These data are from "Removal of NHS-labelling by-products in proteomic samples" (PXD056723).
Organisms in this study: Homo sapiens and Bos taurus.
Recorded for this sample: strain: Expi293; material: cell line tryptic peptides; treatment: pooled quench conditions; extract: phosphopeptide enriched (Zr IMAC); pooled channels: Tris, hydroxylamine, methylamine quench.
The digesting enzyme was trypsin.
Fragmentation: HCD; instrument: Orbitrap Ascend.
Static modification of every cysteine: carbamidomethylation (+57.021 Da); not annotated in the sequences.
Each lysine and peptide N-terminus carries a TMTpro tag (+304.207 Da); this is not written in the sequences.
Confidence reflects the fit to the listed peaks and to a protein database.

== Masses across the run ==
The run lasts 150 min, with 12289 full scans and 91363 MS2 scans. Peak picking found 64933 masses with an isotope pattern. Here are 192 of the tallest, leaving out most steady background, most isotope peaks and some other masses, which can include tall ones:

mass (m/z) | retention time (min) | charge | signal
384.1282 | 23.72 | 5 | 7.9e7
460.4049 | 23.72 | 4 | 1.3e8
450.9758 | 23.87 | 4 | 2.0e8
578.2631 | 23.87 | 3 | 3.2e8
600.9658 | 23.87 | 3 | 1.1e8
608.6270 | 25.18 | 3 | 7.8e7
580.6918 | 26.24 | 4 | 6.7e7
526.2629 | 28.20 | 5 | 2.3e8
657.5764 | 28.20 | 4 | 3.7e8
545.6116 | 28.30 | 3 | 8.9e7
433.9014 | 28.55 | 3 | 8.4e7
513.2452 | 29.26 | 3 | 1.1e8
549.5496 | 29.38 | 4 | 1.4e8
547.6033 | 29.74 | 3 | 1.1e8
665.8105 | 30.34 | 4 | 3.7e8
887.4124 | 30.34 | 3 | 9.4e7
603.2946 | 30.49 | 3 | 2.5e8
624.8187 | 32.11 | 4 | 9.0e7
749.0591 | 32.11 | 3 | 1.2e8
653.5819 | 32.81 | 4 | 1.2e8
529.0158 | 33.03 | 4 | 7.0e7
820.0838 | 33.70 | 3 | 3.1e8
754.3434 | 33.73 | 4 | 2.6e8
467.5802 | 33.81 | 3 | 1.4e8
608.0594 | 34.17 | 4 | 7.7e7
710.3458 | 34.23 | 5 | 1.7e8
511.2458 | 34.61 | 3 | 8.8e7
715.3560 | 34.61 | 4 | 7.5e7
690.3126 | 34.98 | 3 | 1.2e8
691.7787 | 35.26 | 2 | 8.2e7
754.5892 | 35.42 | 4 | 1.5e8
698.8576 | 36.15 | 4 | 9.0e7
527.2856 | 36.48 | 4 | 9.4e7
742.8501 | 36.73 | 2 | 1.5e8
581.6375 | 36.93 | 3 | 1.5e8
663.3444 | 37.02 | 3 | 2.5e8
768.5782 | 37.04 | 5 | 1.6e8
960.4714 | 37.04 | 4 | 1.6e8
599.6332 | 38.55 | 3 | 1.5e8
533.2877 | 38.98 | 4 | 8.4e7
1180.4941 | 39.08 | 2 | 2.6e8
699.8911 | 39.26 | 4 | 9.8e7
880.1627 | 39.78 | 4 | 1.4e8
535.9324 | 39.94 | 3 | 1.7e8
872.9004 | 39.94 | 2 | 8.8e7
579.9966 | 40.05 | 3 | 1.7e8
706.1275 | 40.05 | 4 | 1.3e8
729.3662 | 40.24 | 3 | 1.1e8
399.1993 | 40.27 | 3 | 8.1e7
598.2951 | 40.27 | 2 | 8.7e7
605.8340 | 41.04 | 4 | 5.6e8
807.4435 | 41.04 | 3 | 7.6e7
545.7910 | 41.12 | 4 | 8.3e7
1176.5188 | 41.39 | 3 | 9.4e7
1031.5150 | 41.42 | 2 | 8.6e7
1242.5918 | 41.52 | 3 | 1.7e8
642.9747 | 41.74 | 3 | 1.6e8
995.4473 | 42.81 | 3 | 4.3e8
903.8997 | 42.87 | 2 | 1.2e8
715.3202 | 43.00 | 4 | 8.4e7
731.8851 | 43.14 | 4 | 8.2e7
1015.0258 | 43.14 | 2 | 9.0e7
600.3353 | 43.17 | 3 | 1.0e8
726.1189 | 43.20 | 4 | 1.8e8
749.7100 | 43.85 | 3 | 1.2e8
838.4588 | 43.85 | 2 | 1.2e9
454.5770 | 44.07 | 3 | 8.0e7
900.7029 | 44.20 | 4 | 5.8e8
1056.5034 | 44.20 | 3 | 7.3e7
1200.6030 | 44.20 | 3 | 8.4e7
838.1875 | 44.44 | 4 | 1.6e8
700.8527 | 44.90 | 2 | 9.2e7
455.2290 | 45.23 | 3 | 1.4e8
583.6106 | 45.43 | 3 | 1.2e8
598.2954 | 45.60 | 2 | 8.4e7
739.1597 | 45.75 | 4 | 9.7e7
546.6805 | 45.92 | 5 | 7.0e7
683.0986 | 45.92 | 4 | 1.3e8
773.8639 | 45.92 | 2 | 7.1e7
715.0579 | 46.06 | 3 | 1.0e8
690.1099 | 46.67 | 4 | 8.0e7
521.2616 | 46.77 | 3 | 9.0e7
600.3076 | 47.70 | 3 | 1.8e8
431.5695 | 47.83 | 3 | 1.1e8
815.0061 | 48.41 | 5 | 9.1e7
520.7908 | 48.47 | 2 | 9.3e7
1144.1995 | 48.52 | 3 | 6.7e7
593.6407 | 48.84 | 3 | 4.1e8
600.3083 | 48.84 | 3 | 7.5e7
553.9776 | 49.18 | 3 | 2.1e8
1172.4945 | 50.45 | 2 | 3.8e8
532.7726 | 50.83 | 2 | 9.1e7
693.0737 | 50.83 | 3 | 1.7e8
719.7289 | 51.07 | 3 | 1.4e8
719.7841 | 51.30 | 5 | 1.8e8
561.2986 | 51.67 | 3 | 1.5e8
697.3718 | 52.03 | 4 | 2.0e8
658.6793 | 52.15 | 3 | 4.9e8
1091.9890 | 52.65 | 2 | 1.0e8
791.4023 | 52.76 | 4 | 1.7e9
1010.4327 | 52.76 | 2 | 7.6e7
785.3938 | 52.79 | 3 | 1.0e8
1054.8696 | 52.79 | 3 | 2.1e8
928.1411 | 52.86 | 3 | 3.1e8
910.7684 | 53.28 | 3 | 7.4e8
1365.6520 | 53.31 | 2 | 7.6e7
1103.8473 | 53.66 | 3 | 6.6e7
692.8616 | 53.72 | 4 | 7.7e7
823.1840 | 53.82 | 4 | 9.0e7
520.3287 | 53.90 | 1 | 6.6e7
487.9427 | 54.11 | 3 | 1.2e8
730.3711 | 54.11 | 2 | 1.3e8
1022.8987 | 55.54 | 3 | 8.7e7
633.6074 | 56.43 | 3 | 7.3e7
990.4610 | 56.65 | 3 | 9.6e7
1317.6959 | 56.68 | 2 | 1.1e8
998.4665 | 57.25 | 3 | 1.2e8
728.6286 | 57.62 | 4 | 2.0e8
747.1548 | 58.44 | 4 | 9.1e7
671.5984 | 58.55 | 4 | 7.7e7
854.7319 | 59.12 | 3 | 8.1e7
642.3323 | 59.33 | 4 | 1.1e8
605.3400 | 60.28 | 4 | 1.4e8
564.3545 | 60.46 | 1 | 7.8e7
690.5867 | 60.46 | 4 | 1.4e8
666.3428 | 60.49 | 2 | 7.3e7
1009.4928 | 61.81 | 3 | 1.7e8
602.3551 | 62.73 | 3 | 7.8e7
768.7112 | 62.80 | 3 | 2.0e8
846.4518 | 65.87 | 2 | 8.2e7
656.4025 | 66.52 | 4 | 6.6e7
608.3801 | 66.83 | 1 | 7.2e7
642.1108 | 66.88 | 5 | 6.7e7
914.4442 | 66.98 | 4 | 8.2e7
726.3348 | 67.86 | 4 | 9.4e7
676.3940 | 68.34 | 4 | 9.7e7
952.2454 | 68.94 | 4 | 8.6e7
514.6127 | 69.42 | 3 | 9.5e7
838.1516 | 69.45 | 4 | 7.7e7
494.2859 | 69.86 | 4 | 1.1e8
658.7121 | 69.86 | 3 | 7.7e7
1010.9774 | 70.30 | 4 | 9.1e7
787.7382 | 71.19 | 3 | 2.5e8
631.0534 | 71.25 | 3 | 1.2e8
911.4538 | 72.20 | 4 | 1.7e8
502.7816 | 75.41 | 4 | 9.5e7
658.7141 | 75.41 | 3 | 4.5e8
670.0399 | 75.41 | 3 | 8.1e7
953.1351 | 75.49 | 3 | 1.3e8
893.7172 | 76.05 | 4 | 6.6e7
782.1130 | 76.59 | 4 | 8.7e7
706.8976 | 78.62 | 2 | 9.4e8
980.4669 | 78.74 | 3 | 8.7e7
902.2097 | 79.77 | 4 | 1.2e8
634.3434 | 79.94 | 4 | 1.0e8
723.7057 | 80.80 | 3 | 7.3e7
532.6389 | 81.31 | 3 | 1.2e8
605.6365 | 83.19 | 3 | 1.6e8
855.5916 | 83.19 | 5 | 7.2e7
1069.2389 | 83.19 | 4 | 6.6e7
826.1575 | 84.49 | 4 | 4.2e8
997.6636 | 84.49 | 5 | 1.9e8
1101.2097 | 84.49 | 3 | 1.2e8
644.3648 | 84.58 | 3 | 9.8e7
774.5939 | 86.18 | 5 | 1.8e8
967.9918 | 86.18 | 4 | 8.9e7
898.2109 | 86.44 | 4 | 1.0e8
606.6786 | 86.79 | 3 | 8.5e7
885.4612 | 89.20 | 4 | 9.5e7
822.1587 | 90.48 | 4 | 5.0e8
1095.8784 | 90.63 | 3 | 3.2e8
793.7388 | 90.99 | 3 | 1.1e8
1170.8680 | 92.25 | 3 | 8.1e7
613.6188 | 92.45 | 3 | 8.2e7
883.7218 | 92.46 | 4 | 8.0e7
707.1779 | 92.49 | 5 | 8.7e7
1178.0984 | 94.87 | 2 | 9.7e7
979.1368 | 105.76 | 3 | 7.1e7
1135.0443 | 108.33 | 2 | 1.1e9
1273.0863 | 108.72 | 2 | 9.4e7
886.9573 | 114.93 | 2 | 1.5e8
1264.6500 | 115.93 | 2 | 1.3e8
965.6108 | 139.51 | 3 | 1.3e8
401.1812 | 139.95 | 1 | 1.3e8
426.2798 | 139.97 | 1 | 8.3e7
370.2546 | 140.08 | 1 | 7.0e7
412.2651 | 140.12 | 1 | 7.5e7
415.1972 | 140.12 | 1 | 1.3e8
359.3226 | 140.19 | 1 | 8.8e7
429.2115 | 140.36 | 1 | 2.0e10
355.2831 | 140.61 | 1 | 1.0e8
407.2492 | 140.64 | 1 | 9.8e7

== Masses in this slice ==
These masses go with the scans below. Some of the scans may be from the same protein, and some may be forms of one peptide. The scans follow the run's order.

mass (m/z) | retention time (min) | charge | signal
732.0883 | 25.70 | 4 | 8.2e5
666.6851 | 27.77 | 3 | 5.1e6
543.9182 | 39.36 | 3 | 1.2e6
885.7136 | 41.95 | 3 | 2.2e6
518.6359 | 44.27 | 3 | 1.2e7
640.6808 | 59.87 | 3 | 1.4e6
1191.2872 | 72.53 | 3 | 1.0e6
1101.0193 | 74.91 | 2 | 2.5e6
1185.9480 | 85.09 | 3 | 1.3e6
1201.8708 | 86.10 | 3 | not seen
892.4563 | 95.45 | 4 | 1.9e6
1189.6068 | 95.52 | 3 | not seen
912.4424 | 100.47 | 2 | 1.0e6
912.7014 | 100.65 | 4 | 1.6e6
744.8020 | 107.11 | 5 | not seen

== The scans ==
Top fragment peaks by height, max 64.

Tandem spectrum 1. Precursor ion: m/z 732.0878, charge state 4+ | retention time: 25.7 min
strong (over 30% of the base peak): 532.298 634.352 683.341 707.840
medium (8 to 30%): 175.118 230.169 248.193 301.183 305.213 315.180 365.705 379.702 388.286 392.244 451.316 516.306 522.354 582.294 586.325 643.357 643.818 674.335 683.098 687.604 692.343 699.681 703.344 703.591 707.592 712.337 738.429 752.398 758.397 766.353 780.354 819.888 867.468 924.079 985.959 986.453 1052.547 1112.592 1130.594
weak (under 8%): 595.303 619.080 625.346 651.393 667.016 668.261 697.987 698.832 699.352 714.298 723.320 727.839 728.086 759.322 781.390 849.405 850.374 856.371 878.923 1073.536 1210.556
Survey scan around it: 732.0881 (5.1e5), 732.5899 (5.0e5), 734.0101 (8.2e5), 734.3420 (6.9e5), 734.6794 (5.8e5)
Putative IDs:
1) SAS(+79.97)PEVSEGHENQHGQESEAK	almost certain, 98%
Matched peaks: 451.316 [y(1)] | 522.354 [y(2)] | 651.393 [y(3)] | 738.429 [y(4)] | 867.468 [y(5)] | 1052.547 [y(7)] | 595.303 [y(8)++] | 849.405 [y(12)++] | 985.959 [y(15)++] | 392.244 [b(1)] | 856.371 [b(5)] | 707.840 [y(10)-NH3++] | 532.298 [b(3)-H3PO4] | 758.397 [b(5)-H3PO4] | 1073.536 [b(8)-H3PO4] | 698.832 [b(11)-H3PO4++] | 819.888 [b(13)-H3PO4++] | 707.592 [parent-H3PO4++++] | 727.839 [parent-NH3++++] | 305.213 [whole tag] | 728.086 [parent-NH3++++ M+1] | 986.453 [y(15)++ M+1]

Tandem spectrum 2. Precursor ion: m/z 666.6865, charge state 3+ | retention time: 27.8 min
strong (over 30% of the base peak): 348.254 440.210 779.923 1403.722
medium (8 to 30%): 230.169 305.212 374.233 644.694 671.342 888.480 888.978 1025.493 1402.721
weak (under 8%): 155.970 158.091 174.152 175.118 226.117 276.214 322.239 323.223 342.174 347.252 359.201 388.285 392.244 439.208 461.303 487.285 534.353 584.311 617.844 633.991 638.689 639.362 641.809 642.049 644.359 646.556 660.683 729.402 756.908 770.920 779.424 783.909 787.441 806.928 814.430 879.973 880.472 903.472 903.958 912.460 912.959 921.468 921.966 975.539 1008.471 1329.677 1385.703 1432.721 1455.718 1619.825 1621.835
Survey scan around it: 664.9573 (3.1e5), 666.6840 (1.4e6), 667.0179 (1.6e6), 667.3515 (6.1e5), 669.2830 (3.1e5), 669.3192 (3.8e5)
Putative IDs: no confident match

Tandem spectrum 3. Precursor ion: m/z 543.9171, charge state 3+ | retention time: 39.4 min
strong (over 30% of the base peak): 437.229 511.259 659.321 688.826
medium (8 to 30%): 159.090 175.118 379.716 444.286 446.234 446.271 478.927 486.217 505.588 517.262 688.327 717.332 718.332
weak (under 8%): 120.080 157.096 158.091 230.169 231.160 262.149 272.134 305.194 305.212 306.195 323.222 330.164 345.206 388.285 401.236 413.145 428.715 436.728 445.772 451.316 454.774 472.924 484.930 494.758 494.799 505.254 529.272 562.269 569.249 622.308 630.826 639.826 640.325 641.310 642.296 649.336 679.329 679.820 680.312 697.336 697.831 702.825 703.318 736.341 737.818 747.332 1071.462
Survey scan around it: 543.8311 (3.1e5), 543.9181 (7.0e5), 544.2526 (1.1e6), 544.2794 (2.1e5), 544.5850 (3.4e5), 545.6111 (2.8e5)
Putative IDs:
1) RPMS(+79.97)DPSWNR	almost certain, 99%
Matched peaks: 175.118 [y(1)] | 562.269 [y(4)] | 659.321 [y(5)] | 330.164 [y(5)++] | 231.160 [b(1)++] | 345.206 [b(3)++] | 486.217 [b(5)++] | 158.091 [y(1)-NH3] | 272.134 [y(2)-NH3] | 641.310 [y(5)-H2O] | 642.296 [y(5)-NH3] | 1071.462 [y(9)-H3PO4] | 379.716 [b(4)-H3PO4++] | 437.229 [b(5)-H3PO4++] | 529.272 [b(7)-H3PO4++] | 569.249 [b(7)-H2O++] | 622.308 [b(8)-H3PO4++] | 679.329 [b(9)-H3PO4++] | 511.259 [parent-H3PO4+++] | 159.090 [immonium W] | 305.212 [whole tag]

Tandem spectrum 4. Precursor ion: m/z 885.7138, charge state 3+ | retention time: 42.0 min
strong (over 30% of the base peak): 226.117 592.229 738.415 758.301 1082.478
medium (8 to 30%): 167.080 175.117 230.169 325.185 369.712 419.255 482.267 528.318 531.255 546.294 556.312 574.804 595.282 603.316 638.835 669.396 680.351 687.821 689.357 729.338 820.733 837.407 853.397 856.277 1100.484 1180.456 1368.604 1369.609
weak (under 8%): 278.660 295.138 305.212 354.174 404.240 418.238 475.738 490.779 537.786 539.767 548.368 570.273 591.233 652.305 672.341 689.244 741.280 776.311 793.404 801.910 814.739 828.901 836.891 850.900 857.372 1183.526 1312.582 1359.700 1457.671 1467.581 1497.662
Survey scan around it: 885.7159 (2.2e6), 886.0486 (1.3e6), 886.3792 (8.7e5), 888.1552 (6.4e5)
Putative IDs:
1) NHLS(+79.97)PQQGGATPQVPS(+79.97)PCCR	almost certain, 99%
Matched peaks: 175.117 [y(1)] | 592.229 [y(4)] | 856.277 [y(6)] | 1180.456 [y(9)] | 419.255 [b(1)] | 556.312 [b(2)] | 278.660 [b(2)++] | 669.396 [b(3)] | 531.255 [b(6)++] | 595.282 [b(7)++] | 652.305 [b(9)++] | 687.821 [b(10)++] | 850.900 [b(13)++] | 758.301 [y(6)-H3PO4] | 857.372 [y(7)-H3PO4] | 1082.478 [y(9)-H3PO4] | 1183.526 [y(10)-H3PO4] | 1368.604 [y(13)-H3PO4] | 738.415 [b(4)-H3PO4] | 369.712 [b(4)-H3PO4++] | 418.238 [b(5)-H3PO4++] | 482.267 [b(6)-H3PO4++] | 546.294 [b(7)-H3PO4++] | 574.804 [b(8)-H3PO4++] | 603.316 [b(9)-H3PO4++] | 638.835 [b(10)-H3PO4++] | 1457.671 [b(11)-H2O] | 689.357 [b(11)-H3PO4++] | 729.338 [b(11)-H2O++] | 801.910 [b(13)-H3PO4++] | 528.318 [a(2)] | 226.117 [int PQ] | 325.185 [int PQV] | 354.174 [int PQQ] | 305.212 [whole tag] | 1369.609 [y(13)-H3PO4 M+1]

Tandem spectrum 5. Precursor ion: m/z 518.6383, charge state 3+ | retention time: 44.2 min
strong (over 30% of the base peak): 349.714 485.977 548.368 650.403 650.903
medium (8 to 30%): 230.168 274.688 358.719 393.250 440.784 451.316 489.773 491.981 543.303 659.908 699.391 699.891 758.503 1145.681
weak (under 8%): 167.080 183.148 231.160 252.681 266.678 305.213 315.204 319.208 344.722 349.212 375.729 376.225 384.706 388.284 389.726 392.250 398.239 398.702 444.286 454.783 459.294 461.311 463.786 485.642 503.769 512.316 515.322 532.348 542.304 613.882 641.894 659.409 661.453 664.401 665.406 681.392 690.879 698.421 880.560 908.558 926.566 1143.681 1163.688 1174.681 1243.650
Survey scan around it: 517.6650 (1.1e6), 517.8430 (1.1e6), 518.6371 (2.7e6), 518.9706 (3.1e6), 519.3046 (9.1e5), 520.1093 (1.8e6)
Putative IDs:
1) RAPS(+79.97)PLPK	almost certain, 99%
Matched peaks: 451.316 [y(1)] | 548.368 [y(2)] | 274.688 [y(2)++] | 661.453 [y(3)] | 758.503 [y(4)] | 461.311 [b(1)] | 231.160 [b(1)++] | 532.348 [b(2)] | 266.678 [b(2)++] | 315.204 [b(3)++] | 398.702 [b(4)++] | 503.769 [b(6)++] | 515.322 [b(2)-NH3] | 698.421 [b(4)-H3PO4] | 349.714 [b(4)-H3PO4++] | 398.239 [b(5)-H3PO4++] | 908.558 [b(6)-H3PO4] | 454.783 [b(6)-H3PO4++] | 485.977 [parent-H3PO4+++] | 305.213 [whole tag]

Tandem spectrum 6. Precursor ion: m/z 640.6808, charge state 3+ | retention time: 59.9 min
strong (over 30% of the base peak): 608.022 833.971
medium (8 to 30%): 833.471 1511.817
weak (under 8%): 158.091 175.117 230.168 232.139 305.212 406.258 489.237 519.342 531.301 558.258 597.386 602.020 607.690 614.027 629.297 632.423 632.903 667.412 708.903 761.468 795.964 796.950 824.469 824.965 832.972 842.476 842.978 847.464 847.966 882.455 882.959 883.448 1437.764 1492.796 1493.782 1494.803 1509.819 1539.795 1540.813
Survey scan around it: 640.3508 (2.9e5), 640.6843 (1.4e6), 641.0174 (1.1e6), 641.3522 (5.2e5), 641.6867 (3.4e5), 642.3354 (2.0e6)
Putative IDs:
1) TLLEKAS(+79.97)QEGR	almost certain, 99%
Matched peaks: 175.117 [y(1)] | 232.139 [y(2)] | 489.237 [y(4)] | 406.258 [b(1)] | 519.342 [b(2)] | 632.423 [b(3)] | 761.468 [b(4)] | 597.386 [b(5)++] | 632.903 [b(6)++] | 158.091 [y(1)-NH3] | 558.258 [y(5)-H3PO4] | 629.297 [y(6)-H3PO4] | 531.301 [y(7)-H3PO4++] | 708.903 [y(10)-H3PO4++] | 667.412 [b(7)-H3PO4++] | 795.964 [b(9)-H3PO4++] | 824.469 [b(10)-H3PO4++] | 608.022 [parent-H3PO4+++] | 305.212 [whole tag]

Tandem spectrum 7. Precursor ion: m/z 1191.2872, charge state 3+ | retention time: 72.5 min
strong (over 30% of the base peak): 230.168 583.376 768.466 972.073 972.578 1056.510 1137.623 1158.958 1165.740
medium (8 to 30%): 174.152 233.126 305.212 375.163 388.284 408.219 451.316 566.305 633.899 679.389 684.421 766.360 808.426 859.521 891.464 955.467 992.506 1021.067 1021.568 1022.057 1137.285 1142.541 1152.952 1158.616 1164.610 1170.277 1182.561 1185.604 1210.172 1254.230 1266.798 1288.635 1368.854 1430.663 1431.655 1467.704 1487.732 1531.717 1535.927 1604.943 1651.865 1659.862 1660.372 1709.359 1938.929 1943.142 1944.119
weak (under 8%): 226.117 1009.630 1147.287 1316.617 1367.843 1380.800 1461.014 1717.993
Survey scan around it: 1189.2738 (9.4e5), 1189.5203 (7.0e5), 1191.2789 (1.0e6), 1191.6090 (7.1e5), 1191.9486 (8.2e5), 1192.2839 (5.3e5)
Putative IDs:
1) SSSLEM(+15.99)TPYNTPQLS(+79.97)PATTPANKK	almost certain, 99%
Matched peaks: 451.316 [y(1)] | 1165.740 [y(5)] | 583.376 [y(5)++] | 1266.798 [y(6)] | 633.899 [y(6)++] | 1367.843 [y(7)] | 684.421 [y(7)++] | 1535.927 [y(9)] | 768.466 [y(9)++] | 1021.067 [y(13)++] | 566.305 [b(3)] | 679.389 [b(4)] | 808.426 [b(5)] | 955.467 [b(6)] | 1056.510 [b(7)] | 1316.617 [b(9)] | 1430.663 [b(10)] | 1531.717 [b(11)] | 1604.943 [y(10)-H3PO4] | 859.521 [y(11)-H3PO4++] | 1943.142 [y(13)-H3PO4] | 972.073 [y(13)-H3PO4++] | 891.464 [b(6)-CH4SO] | 1938.929 [b(15)-H3PO4] | 1288.635 [a(9)] | 1158.616 [parent-H3PO4+++] | 1185.604 [parent-NH3+++] | 226.117 [int PQ] | 375.163 [int PYN] | 305.212 [whole tag] | 972.578 [y(13)-H3PO4++ M+1] | 1021.568 [y(13)++ M+1] | 1368.854 [y(7) M+1] | 1431.655 [b(10) M+1]

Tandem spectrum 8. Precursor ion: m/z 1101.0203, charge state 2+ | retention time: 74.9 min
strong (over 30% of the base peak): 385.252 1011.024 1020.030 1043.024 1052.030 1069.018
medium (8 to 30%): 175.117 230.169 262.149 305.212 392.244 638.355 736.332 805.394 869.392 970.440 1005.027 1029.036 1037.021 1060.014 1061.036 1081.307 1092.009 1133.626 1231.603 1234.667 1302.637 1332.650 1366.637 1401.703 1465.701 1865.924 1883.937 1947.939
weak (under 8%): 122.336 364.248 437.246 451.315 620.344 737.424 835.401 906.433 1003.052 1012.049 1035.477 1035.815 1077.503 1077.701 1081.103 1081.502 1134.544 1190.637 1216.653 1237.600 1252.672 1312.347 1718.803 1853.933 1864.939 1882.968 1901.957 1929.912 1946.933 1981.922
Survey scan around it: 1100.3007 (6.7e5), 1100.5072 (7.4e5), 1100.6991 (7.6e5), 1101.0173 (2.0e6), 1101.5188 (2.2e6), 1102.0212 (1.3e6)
Putative IDs:
1) SM(+15.99)GTGDTPGLEVPSS(+79.97)PLR	highly likely, 95%
Matched peaks: 175.117 [y(1)] | 385.252 [y(3)] | 736.332 [y(6)] | 835.401 [y(7)] | 1134.544 [y(10)] | 1231.603 [y(11)] | 1332.650 [y(12)] | 392.244 [b(1)] | 869.392 [b(6)] | 970.440 [b(7)] | 1237.600 [b(10)] | 1366.637 [b(11)] | 1465.701 [b(12)] | 638.355 [y(6)-H3PO4] | 737.424 [y(7)-H3PO4] | 1133.626 [y(11)-H3PO4] | 1234.667 [y(12)-H3PO4] | 805.394 [b(6)-CH4SO] | 1302.637 [b(11)-CH4SO] | 1401.703 [b(12)-CH4SO] | 1718.803 [b(15)-H3PO4] | 364.248 [a(1)] | 1052.030 [parent-H3PO4++] | 1069.018 [parent-CH4SO++] | 1092.009 [parent-H2O++] | 305.212 [whole tag]

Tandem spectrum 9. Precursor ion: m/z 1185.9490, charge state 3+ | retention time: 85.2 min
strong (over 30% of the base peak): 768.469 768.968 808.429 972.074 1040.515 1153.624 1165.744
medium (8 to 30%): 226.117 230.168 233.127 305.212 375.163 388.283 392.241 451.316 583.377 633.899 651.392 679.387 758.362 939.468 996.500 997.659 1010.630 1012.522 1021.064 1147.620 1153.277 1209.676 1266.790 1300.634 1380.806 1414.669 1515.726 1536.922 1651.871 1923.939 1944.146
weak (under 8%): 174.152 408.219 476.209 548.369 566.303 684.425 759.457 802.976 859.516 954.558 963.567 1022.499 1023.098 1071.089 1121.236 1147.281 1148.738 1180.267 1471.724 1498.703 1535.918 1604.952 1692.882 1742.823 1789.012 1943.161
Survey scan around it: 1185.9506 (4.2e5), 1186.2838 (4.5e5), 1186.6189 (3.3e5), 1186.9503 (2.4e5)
Relative to scan 7, this peptide measures about 16.01 Da lighter. The peaks in common include that scan's y(5), y(5)++, y(6), y(6)++, y(7)++, y(9), y(9)++ and y(13)++. Moved by the same mass: that scan's b(6) to 939.468, b(7) to 1040.515, b(10) to 1414.669, b(11) to 1515.726.
Putative IDs:
1) SSSLEMTPYNTPQLS(+79.97)PATTPANKK	almost certain, 99%
Matched peaks: 451.316 [y(1)] | 997.659 [y(3)] | 1165.744 [y(5)] | 583.377 [y(5)++] | 1266.790 [y(6)] | 633.899 [y(6)++] | 684.425 [y(7)++] | 1535.918 [y(9)] | 768.469 [y(9)++] | 1021.064 [y(13)++] | 392.241 [b(1)] | 566.303 [b(3)] | 679.387 [b(4)] | 808.429 [b(5)] | 939.468 [b(6)] | 1040.515 [b(7)] | 1300.634 [b(9)] | 1414.669 [b(10)] | 1515.726 [b(11)] | 1148.738 [y(5)-NH3] | 759.457 [y(9)-H2O++] | 1604.952 [y(10)-H3PO4] | 802.976 [y(10)-H3PO4++] | 859.516 [y(11)-H3PO4++] | 1943.161 [y(13)-H3PO4] | 972.074 [y(13)-H3PO4++] | 1209.676 [y(17)-H3PO4++] | 1022.499 [b(7)-H2O] | 1498.703 [b(11)-NH3] | 651.392 [a(4)] | 1012.522 [a(7)] | 1153.277 [parent-H3PO4+++] | 1180.267 [parent-NH3+++] | 226.117 [int PQ] | 375.163 [int PYN] | 476.209 [int TPYN] | 305.212 [whole tag] | 768.968 [y(9)++ M+1] | 1536.922 [y(9) M+1]

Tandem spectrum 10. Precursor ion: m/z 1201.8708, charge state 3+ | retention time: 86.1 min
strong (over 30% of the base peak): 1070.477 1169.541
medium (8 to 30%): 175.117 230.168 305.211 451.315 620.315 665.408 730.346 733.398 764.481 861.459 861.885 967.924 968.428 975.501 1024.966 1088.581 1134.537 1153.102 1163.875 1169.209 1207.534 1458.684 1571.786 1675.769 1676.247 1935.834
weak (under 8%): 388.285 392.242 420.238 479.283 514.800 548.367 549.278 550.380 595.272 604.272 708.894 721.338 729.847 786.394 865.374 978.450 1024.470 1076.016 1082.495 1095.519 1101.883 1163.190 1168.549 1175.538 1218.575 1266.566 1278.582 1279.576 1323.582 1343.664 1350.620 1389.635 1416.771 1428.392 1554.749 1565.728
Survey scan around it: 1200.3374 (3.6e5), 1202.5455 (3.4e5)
Putative IDs:
1) DEALQNIS(+79.97)ADDLPDSASQAAHPQDSAFSYR	almost certain, 99%
Matched peaks: 175.117 [y(1)] | 730.346 [y(6)] | 1070.477 [y(9)] | 1207.534 [y(10)] | 604.272 [y(10)++] | 1278.582 [y(11)] | 861.885 [y(16)++] | 967.924 [y(18)++] | 1024.470 [y(19)++] | 420.238 [b(1)] | 549.278 [b(2)] | 620.315 [b(3)] | 733.398 [b(4)] | 861.459 [b(5)] | 975.501 [b(6)] | 1088.581 [b(7)] | 595.272 [y(10)-H2O++] | 1343.664 [b(10)-H3PO4] | 1458.684 [b(11)-H3PO4] | 1571.786 [b(12)-H3PO4] | 1218.575 [b(21)-H3PO4++] | 392.242 [a(1)] | 1169.209 [parent-H3PO4+++] | 305.211 [whole tag] | 968.428 [y(18)++ M+1]

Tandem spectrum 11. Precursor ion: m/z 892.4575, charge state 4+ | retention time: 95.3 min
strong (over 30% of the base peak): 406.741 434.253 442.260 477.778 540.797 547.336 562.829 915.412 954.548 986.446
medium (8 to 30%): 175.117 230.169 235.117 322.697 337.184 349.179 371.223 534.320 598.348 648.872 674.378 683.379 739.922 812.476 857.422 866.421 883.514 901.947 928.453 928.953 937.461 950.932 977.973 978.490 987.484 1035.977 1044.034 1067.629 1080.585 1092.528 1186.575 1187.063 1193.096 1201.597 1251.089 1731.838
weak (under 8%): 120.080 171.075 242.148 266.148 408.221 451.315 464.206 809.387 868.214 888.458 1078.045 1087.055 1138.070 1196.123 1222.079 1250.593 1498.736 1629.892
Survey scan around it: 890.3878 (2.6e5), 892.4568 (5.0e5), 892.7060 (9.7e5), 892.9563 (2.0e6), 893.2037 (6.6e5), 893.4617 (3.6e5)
Putative IDs:
1) ELPPAAAIGATSLVAAPHSSSSS(+79.97)PSKDSSR	about even, 40%
2) ELPPAAAIGATSLVAAPHS(+79.97)SSSSPSKDSSR	less likely, 20%
3) ELPPAAAIGATSLVAAPHSS(+79.97)SSSPSKDSSR	less likely, 15%
4) ELPPAAAIGATSLVAAPHSSS(+79.97)SSPSKDSSR	less likely, 10%
These differ only in where the modification sits.
Matched peaks (top candidate): 175.117 [y(1)] | 349.179 [y(3)] | 464.206 [y(4)] | 1080.585 [y(7)] | 540.797 [y(7)++] | 915.412 [y(14)++] | 950.932 [y(15)++] | 986.446 [y(16)++] | 1035.977 [y(17)++] | 1092.528 [y(18)++] | 1222.079 [y(21)++] | 1250.593 [y(22)++] | 434.253 [b(1)] | 547.336 [b(2)] | 812.476 [b(5)] | 883.514 [b(6)] | 954.548 [b(7)] | 1067.629 [b(8)] | 1731.838 [y(14)-H3PO4] | 866.421 [y(14)-H3PO4++] | 901.947 [y(15)-H3PO4++] | 937.461 [y(16)-H3PO4++] | 1087.055 [y(19)-H3PO4++] | 1201.597 [y(22)-H3PO4++] | 235.117 [int PH] | 242.148 [int AIG] | 266.148 [int PPA] | 337.184 [int PPAA] | 371.223 [int SLVA] | 408.221 [int PPAAA] | 1251.089 [y(22)++ M+1]

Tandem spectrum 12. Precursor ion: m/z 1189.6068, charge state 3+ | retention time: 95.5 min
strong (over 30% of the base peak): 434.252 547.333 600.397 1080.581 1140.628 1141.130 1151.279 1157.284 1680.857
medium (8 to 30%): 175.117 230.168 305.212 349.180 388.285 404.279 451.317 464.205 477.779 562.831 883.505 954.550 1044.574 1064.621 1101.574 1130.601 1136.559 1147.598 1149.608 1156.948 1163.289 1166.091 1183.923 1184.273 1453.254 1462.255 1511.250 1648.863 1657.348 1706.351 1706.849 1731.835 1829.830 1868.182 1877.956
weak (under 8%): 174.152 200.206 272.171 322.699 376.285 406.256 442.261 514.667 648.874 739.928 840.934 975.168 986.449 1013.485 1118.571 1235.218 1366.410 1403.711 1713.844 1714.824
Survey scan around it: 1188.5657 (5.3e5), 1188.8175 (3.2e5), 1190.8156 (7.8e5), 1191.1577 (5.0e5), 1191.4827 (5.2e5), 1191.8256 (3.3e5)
Putative IDs:
1) ELPPAAAIGATSLVAAPHSSSSS(+79.97)PSKDSSR	more likely than not, 75%
Matched peaks: 175.117 [y(1)] | 349.180 [y(3)] | 464.205 [y(4)] | 1080.581 [y(7)] | 1829.830 [y(14)] | 986.449 [y(16)++] | 434.252 [b(1)] | 547.333 [b(2)] | 883.505 [b(6)] | 954.550 [b(7)] | 1149.608 [y(8)-H3PO4] | 1731.835 [y(14)-H3PO4] | 406.256 [a(1)] | 1156.948 [parent-H3PO4+++] | 1183.923 [parent-NH3+++] | 305.212 [whole tag]

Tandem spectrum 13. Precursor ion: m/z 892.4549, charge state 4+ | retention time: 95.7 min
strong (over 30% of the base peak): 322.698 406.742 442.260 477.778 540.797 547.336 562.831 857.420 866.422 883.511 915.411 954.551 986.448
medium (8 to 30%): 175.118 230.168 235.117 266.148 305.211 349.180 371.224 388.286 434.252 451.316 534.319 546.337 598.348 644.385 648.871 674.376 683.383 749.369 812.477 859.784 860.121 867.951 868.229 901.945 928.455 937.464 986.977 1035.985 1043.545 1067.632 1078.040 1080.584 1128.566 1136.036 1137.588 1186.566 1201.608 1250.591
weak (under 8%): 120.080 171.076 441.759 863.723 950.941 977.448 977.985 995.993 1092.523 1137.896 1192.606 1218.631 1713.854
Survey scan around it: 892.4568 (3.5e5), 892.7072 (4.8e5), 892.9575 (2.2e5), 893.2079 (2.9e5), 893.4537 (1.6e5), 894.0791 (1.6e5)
Putative IDs:
1) ELPPAAAIGATSLVAAPHSSSSS(+79.97)PSKDSSR	about even, 40%
2) ELPPAAAIGATSLVAAPHS(+79.97)SSSSPSKDSSR	less likely, 20%
3) ELPPAAAIGATSLVAAPHSS(+79.97)SSSPSKDSSR	less likely, 15%
4) ELPPAAAIGATSLVAAPHSSS(+79.97)SSPSKDSSR	less likely, 10%
These differ only in where the modification sits.
Matched peaks (top candidate): 175.118 [y(1)] | 349.180 [y(3)] | 1080.584 [y(7)] | 540.797 [y(7)++] | 915.411 [y(14)++] | 950.941 [y(15)++] | 986.448 [y(16)++] | 1035.985 [y(17)++] | 1092.523 [y(18)++] | 1136.036 [y(19)++] | 1186.566 [y(20)++] | 1250.591 [y(22)++] | 434.252 [b(1)] | 547.336 [b(2)] | 644.385 [b(3)] | 812.477 [b(5)] | 883.511 [b(6)] | 954.551 [b(7)] | 1067.632 [b(8)] | 749.369 [y(12)-H3PO4++] | 866.422 [y(14)-H3PO4++] | 901.945 [y(15)-H3PO4++] | 937.464 [y(16)-H3PO4++] | 977.448 [y(16)-H2O++] | 1043.545 [y(18)-H3PO4++] | 1137.588 [y(20)-H3PO4++] | 1201.608 [y(22)-H3PO4++] | 867.951 [parent-H3PO4++++] | 235.117 [int PH] | 266.148 [int PPA] | 371.224 [int SLVA] | 305.211 [whole tag]

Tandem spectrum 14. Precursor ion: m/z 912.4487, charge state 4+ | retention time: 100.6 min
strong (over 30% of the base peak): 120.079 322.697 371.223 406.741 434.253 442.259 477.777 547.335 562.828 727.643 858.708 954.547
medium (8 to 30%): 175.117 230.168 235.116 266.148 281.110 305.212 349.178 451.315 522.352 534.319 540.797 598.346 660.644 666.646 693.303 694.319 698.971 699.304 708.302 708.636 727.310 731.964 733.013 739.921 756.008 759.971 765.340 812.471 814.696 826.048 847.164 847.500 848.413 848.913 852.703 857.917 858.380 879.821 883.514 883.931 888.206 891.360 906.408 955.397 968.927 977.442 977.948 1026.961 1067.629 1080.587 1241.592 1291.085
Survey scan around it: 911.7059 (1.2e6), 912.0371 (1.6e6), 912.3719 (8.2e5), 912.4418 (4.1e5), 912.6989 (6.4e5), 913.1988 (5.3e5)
Putative IDs:
1) ELPPAAAIGATSLVAAPHS(+79.97)SSSS(+79.97)PSKDSSR	less likely, 20%
2) ELPPAAAIGATSLVAAPHSS(+79.97)SSS(+79.97)PSKDSSR	less likely, 15%
3) ELPPAAAIGATSLVAAPHSSS(+79.97)SS(+79.97)PSKDSSR	less likely, 10%
4) ELPPAAAIGATSLVAAPHSSSS(+79.97)S(+79.97)PSKDSSR	less likely, 10%
These differ only in where the modification sits.
Matched peaks (top candidate): 175.117 [y(1)] | 349.178 [y(3)] | 1080.587 [y(7)] | 540.797 [y(7)++] | 955.397 [y(14)++] | 434.253 [b(1)] | 547.335 [b(2)] | 812.471 [b(5)] | 883.514 [b(6)] | 954.547 [b(7)] | 1067.629 [b(8)] | 906.408 [y(14)-H3PO4++] | 977.442 [y(16)-H3PO4++] | 1241.592 [y(22)-H3PO4++] | 266.148 [int PPA] | 371.223 [int SLVA] | 305.212 [whole tag] | 977.948 [y(16)-H3PO4++ M+1]

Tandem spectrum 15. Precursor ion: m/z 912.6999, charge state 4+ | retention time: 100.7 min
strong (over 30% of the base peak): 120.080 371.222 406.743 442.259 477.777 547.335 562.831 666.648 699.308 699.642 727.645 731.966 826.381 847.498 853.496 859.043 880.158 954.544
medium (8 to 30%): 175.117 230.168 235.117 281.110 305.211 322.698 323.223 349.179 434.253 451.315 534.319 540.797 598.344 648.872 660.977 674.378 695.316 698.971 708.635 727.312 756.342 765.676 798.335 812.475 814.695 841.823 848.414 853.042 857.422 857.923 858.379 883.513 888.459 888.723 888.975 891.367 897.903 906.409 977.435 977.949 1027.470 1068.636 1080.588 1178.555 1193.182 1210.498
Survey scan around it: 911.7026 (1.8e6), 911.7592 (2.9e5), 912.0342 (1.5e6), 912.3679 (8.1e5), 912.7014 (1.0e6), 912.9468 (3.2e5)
Putative IDs:
1) ELPPAAAIGATSLVAAPHS(+79.97)SSSS(+79.97)PSKDSSR isolated at M+1	less likely, 20%
2) ELPPAAAIGATSLVAAPHSSSS(+79.97)S(+79.97)PSKDSSR isolated at M+1	less likely, 15%
3) ELPPAAAIGATSLVAAPHSS(+79.97)SSS(+79.97)PSKDSSR isolated at M+1	less likely, 10%
4) ELPPAAAIGATSLVAAPHSSS(+79.97)SS(+79.97)PSKDSSR isolated at M+1	less likely, 10%
These differ only in where the modification sits.
Matched peaks (top candidate): 175.117 [y(1)] | 349.179 [y(3)] | 1080.588 [y(7)] | 540.797 [y(7)++] | 434.253 [b(1)] | 547.335 [b(2)] | 812.475 [b(5)] | 883.513 [b(6)] | 954.544 [b(7)] | 906.409 [y(14)-H3PO4++] | 977.435 [y(16)-H3PO4++] | 305.211 [whole tag]

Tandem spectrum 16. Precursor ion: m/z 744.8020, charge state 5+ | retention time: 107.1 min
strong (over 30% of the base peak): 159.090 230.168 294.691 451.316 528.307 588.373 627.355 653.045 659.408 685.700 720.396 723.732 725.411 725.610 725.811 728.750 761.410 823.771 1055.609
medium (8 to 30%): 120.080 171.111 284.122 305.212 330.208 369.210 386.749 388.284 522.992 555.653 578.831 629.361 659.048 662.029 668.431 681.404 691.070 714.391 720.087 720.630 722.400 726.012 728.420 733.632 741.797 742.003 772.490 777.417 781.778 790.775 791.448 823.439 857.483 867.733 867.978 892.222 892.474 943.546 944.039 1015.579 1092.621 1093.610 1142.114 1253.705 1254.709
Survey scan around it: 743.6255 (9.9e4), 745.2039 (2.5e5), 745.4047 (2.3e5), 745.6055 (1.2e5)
Putative IDs:
1) AATAAADFTAKVWDAVSGDELM(+15.99)TLAHK isolated at M+1	about even, 50%
Matched peaks: 451.316 [y(1)] | 588.373 [y(2)] | 294.691 [y(2)++] | 659.408 [y(3)] | 330.208 [y(3)++] | 772.490 [y(4)] | 386.749 [y(4)++] | 120.080 [immonium F] | 159.090 [immonium W] | 305.212 [whole tag]

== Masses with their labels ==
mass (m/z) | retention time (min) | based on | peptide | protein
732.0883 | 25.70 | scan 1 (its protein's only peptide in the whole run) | SAS(+79.97)PEVSEGHENQHGQESEAK | RNASEH1 (rests on one peptide)
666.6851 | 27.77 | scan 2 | unknown | -
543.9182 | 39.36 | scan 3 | RPMS(+79.97)DPSWNR | GAPVD1
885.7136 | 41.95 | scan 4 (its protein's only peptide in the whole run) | NHLS(+79.97)PQQGGATPQVPS(+79.97)PCCR | SENP3 (rests on one peptide)
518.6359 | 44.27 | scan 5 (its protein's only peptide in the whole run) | RAPS(+79.97)PLPK | UBAC1 (rests on one peptide)
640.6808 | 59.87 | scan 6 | TLLEKAS(+79.97)QEGR | CHD1L
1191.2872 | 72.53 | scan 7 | SSSLEM(+15.99)TPYNTPQLS(+79.97)PATTPANKK | GAPVD1
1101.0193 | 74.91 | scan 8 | SM(+15.99)GTGDTPGLEVPSS(+79.97)PLR | ZC3HC1
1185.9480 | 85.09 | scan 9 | SSSLEMTPYNTPQLS(+79.97)PATTPANKK | GAPVD1
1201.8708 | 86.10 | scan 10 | DEALQNIS(+79.97)ADDLPDSASQAAHPQDSAFSYR | GAPVD1
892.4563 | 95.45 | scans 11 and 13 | ELPPAAAIGATSLVAAPHSSSSS(+79.97)PSKDSSR (site uncertain) | GAPVD1
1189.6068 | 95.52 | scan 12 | ELPPAAAIGATSLVAAPHSSSSS(+79.97)PSKDSSR (uncertain) | GAPVD1, if the peptide is right
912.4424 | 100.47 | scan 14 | ELPPAAAIGATSLVAAPHS(+79.97)SSSS(+79.97)PSKDSSR (only a guess) | GAPVD1, if the peptide is right
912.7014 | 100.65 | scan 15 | ELPPAAAIGATSLVAAPHS(+79.97)SSSS(+79.97)PSKDSSR isolated at M+1 (only a guess) | GAPVD1, if the peptide is right
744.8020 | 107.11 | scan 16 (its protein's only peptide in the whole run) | AATAAADFTAKVWDAVSGDELM(+15.99)TLAHK isolated at M+1 (only a guess) | STRAP, if the peptide is right (rests on one peptide)

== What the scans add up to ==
- Scans 3, 7, 9, 10, 11 and 13: 4 peptides of GTPase-activating protein and VPS9 domain-containing protein 1 (GAPVD1, Q14C86). These scans cover residues 452-475, 911-920, 928-957 and 1089-1118 of its 1478 residues. Scans 12, 14 and 15 may belong here too.